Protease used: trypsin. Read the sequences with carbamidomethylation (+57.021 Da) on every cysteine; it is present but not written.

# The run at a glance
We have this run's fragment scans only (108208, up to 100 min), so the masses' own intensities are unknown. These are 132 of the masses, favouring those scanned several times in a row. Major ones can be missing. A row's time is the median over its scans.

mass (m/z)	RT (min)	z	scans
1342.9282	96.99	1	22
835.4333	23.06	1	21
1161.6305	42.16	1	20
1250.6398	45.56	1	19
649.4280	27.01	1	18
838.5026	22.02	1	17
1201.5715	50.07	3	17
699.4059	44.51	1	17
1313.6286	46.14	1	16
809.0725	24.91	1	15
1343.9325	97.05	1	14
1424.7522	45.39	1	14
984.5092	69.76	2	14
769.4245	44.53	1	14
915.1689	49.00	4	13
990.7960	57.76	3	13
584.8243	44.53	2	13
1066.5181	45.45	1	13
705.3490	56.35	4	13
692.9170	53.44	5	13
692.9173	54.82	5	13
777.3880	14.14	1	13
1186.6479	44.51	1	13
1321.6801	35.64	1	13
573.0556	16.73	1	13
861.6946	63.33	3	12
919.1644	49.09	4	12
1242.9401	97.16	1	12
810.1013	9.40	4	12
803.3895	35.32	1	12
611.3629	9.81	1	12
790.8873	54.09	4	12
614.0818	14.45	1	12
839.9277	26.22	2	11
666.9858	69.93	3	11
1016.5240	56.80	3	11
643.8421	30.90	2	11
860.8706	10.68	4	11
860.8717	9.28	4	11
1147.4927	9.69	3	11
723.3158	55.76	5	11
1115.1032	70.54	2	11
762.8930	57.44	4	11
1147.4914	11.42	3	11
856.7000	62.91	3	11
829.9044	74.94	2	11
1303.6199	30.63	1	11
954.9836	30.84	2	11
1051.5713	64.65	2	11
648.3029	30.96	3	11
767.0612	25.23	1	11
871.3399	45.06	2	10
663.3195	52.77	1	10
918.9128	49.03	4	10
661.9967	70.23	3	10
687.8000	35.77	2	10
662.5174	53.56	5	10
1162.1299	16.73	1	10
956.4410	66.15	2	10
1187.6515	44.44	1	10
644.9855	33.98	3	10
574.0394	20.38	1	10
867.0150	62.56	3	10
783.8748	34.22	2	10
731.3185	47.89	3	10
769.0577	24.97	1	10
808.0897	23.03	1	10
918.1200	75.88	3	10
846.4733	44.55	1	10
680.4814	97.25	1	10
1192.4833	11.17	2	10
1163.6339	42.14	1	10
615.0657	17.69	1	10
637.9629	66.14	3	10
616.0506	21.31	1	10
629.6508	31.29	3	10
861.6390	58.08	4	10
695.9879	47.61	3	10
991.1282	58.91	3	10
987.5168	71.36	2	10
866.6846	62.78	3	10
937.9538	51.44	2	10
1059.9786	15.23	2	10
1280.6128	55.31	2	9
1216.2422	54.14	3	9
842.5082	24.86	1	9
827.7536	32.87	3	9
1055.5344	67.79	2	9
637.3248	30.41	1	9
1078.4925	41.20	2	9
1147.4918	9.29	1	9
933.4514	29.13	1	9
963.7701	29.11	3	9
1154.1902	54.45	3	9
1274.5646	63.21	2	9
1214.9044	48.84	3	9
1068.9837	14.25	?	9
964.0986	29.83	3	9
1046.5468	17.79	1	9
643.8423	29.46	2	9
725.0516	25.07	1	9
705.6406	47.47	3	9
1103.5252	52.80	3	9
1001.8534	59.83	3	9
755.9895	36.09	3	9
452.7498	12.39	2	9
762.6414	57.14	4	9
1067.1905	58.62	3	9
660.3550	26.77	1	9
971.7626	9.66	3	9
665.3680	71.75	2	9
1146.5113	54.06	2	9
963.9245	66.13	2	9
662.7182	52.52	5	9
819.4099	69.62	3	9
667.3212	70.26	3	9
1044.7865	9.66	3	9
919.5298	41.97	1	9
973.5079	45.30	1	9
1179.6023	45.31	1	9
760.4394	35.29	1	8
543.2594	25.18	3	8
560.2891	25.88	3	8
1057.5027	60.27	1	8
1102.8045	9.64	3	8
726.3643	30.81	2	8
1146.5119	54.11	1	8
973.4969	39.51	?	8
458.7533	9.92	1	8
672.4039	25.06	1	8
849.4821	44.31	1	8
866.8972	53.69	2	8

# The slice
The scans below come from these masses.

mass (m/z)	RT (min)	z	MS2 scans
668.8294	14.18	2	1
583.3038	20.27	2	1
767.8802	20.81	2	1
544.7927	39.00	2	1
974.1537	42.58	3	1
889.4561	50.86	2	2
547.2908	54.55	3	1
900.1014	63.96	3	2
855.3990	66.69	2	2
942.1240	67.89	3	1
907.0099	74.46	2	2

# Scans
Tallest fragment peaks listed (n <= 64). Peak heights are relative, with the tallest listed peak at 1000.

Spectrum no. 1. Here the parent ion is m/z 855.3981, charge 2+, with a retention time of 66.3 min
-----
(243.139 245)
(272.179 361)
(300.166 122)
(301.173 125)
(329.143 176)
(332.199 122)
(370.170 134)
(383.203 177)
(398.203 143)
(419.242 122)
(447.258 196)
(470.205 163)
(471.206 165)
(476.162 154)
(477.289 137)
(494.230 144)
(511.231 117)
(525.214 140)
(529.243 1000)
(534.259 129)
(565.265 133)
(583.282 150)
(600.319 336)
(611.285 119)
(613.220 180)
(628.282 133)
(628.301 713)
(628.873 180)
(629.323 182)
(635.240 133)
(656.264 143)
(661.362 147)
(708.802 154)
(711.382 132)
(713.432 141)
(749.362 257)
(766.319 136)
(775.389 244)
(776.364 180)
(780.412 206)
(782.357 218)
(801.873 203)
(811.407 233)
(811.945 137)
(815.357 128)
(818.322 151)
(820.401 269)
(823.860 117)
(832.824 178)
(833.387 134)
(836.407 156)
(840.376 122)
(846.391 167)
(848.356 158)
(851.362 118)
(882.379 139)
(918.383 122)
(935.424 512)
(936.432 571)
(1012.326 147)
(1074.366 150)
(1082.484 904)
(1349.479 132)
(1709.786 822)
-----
Annotated peaks: y3 at 419.24, y6 at 749.36, y7 at 820.40, y8 at 935.42, y9 at 1082.48, b2 at 300.17, b4 at 529.24, b5 at 628.30, b6 at 775.39, y8-NH3 at 918.38, b4-H2O at 511.23, b5-NH3 at 611.29, a2 at 272.18, p-H2O^2 at 846.39, p at 1709.79, internal NDV at 329.14, y8+i at 936.43
Proposed peptide: LWNDVFN(+0.98)ASQDMLR
Probability: 99%

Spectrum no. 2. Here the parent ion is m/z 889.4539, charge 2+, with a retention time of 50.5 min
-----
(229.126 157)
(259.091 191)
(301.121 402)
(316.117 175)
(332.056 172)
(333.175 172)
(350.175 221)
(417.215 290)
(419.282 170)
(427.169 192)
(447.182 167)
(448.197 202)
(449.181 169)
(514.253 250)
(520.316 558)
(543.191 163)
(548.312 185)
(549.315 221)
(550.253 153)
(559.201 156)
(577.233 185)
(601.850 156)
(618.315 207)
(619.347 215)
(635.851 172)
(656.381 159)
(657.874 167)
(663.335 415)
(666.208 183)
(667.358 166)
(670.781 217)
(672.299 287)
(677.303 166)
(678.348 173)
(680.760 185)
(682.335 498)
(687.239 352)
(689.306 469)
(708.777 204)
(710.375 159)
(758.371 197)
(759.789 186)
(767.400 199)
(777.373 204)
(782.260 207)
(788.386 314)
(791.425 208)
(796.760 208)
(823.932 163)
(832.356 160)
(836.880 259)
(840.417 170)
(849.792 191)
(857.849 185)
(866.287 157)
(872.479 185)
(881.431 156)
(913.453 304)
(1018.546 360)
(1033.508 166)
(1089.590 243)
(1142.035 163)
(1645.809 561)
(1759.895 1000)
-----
Annotated peaks: y4 at 447.18, y6 at 689.31, b5 at 548.31, b6 at 663.34, b7 at 791.43, b9 at 1018.55, b10 at 1089.59, b11^2 at 601.85, y5-NH3 at 559.20, y14-H2O^2 at 788.39, b4-H2O at 417.22, b8-H2O at 872.48
Proposed peptide: LASYLDKVQALEEANN
Probability: 60%

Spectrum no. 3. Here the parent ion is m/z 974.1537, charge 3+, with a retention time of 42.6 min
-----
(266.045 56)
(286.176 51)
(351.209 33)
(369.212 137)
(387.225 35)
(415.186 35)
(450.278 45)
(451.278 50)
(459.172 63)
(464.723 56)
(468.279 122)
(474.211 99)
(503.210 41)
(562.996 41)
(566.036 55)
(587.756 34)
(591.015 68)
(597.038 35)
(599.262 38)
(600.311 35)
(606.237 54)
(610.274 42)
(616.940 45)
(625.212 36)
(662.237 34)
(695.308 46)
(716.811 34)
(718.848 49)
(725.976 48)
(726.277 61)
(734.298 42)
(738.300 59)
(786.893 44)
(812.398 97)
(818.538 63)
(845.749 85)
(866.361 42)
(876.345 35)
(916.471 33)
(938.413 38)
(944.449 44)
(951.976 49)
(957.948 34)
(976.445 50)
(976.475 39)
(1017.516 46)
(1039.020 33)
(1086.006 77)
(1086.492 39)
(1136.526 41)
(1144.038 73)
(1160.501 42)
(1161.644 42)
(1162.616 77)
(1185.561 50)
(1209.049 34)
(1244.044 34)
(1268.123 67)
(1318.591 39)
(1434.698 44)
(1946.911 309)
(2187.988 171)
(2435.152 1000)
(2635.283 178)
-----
Annotated peaks: no assignments
Proposed peptide: no reliable match

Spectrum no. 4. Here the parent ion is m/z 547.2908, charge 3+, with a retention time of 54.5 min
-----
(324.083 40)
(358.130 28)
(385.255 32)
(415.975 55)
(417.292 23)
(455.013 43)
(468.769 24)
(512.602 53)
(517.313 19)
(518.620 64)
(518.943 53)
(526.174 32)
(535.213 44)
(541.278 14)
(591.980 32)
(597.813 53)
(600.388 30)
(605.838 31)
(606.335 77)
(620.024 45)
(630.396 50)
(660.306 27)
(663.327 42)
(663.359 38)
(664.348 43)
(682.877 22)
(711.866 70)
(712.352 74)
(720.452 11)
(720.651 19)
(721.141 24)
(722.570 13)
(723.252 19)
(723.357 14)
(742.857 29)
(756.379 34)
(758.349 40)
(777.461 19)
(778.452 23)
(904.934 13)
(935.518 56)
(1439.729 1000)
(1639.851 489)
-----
Annotated peaks: y4 at 517.31, y5 at 630.40, y6 at 777.46, y8 at 935.52, y10^2 at 605.84, y11^2 at 663.36, y12 at 1439.73, y3-NH3 at 385.26, y12-NH3^2 at 711.87, b7-H2O at 758.35, p-H2O^3 at 541.28, p at 1639.85
Proposed peptide: SLNN(+0.98)QFASFIDKVR
Probability: 50%
Other possibilities: SLNNQFASFIDKVR via the M+1 peak (25%); SLNNQ(+0.98)FASFIDKVR (10%); SLN(+0.98)NQFASFIDKVR (10%)

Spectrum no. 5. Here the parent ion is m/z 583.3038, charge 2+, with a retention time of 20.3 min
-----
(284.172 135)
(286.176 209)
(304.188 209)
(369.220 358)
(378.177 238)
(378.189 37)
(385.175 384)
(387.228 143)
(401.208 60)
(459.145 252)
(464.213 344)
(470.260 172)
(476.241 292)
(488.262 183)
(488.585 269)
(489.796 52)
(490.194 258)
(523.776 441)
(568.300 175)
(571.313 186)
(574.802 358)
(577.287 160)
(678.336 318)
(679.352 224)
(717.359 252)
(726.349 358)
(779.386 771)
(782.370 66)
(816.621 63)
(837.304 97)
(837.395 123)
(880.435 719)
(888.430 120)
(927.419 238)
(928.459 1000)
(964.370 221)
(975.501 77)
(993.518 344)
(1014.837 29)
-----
Annotated peaks: y4 at 464.21, y5 at 577.29, y6 at 678.34, y7 at 779.39, y8 at 880.44, y9 at 993.52, b3 at 286.18, b4 at 387.23, b5 at 488.26, y9-H2O at 975.50, y10-H2O^2 at 523.78, b4-H2O at 369.22, b5-H2O at 470.26, b6-H2O at 571.31, p-NH3^2 at 574.80
Proposed peptide: TALTTTISSRD
Probability: 99%

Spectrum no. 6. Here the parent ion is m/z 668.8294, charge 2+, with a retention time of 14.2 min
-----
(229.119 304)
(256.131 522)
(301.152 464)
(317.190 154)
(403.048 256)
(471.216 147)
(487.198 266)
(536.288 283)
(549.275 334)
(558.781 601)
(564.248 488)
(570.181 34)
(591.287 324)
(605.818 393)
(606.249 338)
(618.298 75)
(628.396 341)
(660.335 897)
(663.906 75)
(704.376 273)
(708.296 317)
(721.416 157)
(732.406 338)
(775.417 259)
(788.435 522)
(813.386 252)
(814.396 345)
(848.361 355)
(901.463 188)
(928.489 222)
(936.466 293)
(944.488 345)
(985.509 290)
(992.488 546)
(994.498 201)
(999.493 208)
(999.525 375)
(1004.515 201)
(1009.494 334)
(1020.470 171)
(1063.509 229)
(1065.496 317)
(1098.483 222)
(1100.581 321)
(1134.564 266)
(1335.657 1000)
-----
Annotated peaks: y3 at 317.19, y8 at 788.44, y10 at 992.49, y11 at 1063.51, y12 at 1134.56, y13^2 at 618.30, b7 at 606.25, b11 at 1020.47, y11-CH4SO at 999.53, y12-H2O^2 at 558.78, b3-H2O at 256.13, internal TAAG at 301.15
Proposed peptide: TTAAGM(+15.99)GTELAAAR
Probability: 99%

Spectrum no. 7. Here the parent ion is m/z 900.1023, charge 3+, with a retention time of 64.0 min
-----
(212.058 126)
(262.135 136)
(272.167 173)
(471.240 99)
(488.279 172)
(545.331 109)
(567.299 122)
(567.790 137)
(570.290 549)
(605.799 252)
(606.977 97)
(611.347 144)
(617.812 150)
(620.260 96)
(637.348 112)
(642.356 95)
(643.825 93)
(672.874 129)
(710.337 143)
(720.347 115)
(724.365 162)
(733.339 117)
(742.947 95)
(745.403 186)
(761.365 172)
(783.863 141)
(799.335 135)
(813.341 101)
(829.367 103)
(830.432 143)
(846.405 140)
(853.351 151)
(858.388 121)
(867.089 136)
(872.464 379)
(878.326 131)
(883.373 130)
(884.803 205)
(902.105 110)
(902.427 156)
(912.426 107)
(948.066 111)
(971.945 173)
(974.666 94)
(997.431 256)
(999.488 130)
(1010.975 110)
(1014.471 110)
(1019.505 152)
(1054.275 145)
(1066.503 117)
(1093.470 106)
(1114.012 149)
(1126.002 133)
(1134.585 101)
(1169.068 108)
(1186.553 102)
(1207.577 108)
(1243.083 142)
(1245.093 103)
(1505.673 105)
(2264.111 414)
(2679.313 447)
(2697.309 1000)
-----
Annotated peaks: y8 at 872.46, y20^2 at 1186.55, b5 at 570.29, b7 at 724.37
Proposed peptide: NVLENPGWYTQYTPYQAEIAQGR
Probability: 60%

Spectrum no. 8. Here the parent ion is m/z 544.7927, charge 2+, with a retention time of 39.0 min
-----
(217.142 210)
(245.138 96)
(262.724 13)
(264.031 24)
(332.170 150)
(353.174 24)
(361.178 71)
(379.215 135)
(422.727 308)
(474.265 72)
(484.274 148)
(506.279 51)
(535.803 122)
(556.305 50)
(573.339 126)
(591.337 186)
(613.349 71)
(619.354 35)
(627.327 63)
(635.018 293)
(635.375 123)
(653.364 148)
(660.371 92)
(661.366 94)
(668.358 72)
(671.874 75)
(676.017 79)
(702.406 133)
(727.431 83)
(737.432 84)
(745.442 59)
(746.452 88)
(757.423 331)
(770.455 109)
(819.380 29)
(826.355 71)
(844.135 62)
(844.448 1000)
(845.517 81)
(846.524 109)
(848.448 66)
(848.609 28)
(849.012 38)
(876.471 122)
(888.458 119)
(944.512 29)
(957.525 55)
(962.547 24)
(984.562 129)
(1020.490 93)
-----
Annotated peaks: y3 at 361.18, y4 at 474.27, y5 at 573.34, y6 at 660.37, y7 at 757.42, y7^2 at 379.22, y8 at 844.45, y8^2 at 422.73, y9 at 957.53, b3 at 332.17, y5-NH3 at 556.31
Proposed peptide: MISPSVLADR
Probability: 99%

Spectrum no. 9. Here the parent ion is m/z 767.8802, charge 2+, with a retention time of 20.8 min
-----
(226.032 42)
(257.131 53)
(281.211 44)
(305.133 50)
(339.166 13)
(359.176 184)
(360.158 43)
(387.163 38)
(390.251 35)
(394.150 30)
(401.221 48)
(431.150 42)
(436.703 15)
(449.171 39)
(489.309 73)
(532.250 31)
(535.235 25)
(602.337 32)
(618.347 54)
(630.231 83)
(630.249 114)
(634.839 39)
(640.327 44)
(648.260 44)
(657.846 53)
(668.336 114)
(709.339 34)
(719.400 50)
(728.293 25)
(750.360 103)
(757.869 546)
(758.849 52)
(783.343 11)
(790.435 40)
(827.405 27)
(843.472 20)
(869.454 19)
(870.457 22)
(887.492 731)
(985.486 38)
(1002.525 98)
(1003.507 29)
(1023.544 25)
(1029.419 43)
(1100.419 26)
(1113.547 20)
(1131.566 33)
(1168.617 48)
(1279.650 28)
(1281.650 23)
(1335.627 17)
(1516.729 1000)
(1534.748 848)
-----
Annotated peaks: y3 at 390.25, y4 at 489.31, y5 at 618.35, y6 at 719.40, y7 at 790.44, y8 at 887.49, y9 at 1002.53, y10 at 1131.57, y12^2 at 668.34, b6 at 648.26, y8-NH3 at 870.46, y9-NH3 at 985.49, y10-H2O at 1113.55, b4-NH3 at 387.16, b6-H2O at 630.25, b7-NH3 at 728.29, b10-NH3 at 1029.42, p at 1534.75
Proposed peptide: QAGFEDPATEVSKR
Probability: 99%

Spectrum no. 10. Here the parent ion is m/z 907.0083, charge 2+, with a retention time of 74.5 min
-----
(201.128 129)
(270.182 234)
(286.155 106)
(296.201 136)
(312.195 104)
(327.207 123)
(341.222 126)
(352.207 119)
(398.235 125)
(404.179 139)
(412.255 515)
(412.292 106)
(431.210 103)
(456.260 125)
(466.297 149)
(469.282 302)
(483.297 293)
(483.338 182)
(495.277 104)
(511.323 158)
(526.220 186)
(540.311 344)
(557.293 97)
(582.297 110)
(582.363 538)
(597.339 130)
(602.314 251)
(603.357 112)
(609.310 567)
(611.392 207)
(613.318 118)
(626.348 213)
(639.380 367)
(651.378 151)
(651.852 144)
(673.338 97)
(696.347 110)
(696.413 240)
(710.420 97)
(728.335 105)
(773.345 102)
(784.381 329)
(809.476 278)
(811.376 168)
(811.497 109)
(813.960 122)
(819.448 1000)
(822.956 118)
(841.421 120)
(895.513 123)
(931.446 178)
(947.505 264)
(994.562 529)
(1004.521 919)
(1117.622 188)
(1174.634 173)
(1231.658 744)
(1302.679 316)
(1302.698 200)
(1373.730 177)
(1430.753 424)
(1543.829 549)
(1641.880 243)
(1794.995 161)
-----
Annotated peaks: y5 at 609.31, y7 at 819.45, y8 at 947.51, y9 at 1004.52, y10 at 1117.62, y11 at 1174.63, y12 at 1231.66, y13 at 1302.70, y13^2 at 651.85, y14 at 1373.73, y15 at 1430.75, y16 at 1543.83, b3 at 270.18, b6 at 511.32, b7 at 582.36, b8 at 639.38, b9 at 696.41, b10 at 809.48, b12 at 994.56, a8 at 611.39, internal PLSMLM at 673.34
Proposed peptide: VAVLGAAGGIGQPLSMLMK
Probability: 99%

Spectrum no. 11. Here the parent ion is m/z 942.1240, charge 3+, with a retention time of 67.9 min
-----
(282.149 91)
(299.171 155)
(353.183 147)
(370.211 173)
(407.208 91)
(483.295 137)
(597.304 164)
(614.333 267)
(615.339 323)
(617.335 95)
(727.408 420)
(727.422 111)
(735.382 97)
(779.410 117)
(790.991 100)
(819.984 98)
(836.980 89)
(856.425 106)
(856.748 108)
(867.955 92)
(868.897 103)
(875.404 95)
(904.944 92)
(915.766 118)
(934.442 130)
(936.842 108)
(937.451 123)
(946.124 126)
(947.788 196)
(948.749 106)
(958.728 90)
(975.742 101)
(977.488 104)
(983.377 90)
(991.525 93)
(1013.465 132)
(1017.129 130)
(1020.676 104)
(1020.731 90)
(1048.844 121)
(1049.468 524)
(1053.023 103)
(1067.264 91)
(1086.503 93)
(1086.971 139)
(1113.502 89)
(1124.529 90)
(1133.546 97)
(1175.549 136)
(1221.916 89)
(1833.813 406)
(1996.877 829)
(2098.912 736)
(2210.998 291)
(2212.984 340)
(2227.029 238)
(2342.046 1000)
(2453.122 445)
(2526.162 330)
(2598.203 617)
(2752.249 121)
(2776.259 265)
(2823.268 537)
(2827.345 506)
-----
Annotated peaks: y15^2 at 868.90, y16 at 1833.81, y17 at 1996.88, y18^2 at 1049.47, y19 at 2211.00, y20 at 2342.05, y22 at 2526.16, b3 at 299.17, b4 at 370.21, b5 at 483.30, b6 at 614.33, b7 at 727.42, b9 at 991.53, b21^2 at 1124.53, b3-NH3 at 282.15, b4-NH3 at 353.18, b6-NH3 at 597.30
Proposed peptide: NLAALMITYPSTHGVYEDGVDEICR
Probability: 90%

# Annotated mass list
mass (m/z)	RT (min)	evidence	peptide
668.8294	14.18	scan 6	TTAAGM(+15.99)GTELAAAR
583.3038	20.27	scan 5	TALTTTISSRD
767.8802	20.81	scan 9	QAGFEDPATEVSKR
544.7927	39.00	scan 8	MISPSVLADR
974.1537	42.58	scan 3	unknown
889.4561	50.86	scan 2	LASYLDKVQALEEANN (uncertain)
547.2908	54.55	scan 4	SLNN(+0.98)QFASFIDKVR (modification uncertain)
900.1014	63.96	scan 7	NVLENPGWYTQYTPYQAEIAQGR (uncertain)
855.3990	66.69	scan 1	LWNDVFN(+0.98)ASQDMLR
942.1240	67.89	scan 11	NLAALMITYPSTHGVYEDGVDEICR
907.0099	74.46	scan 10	VAVLGAAGGIGQPLSMLMK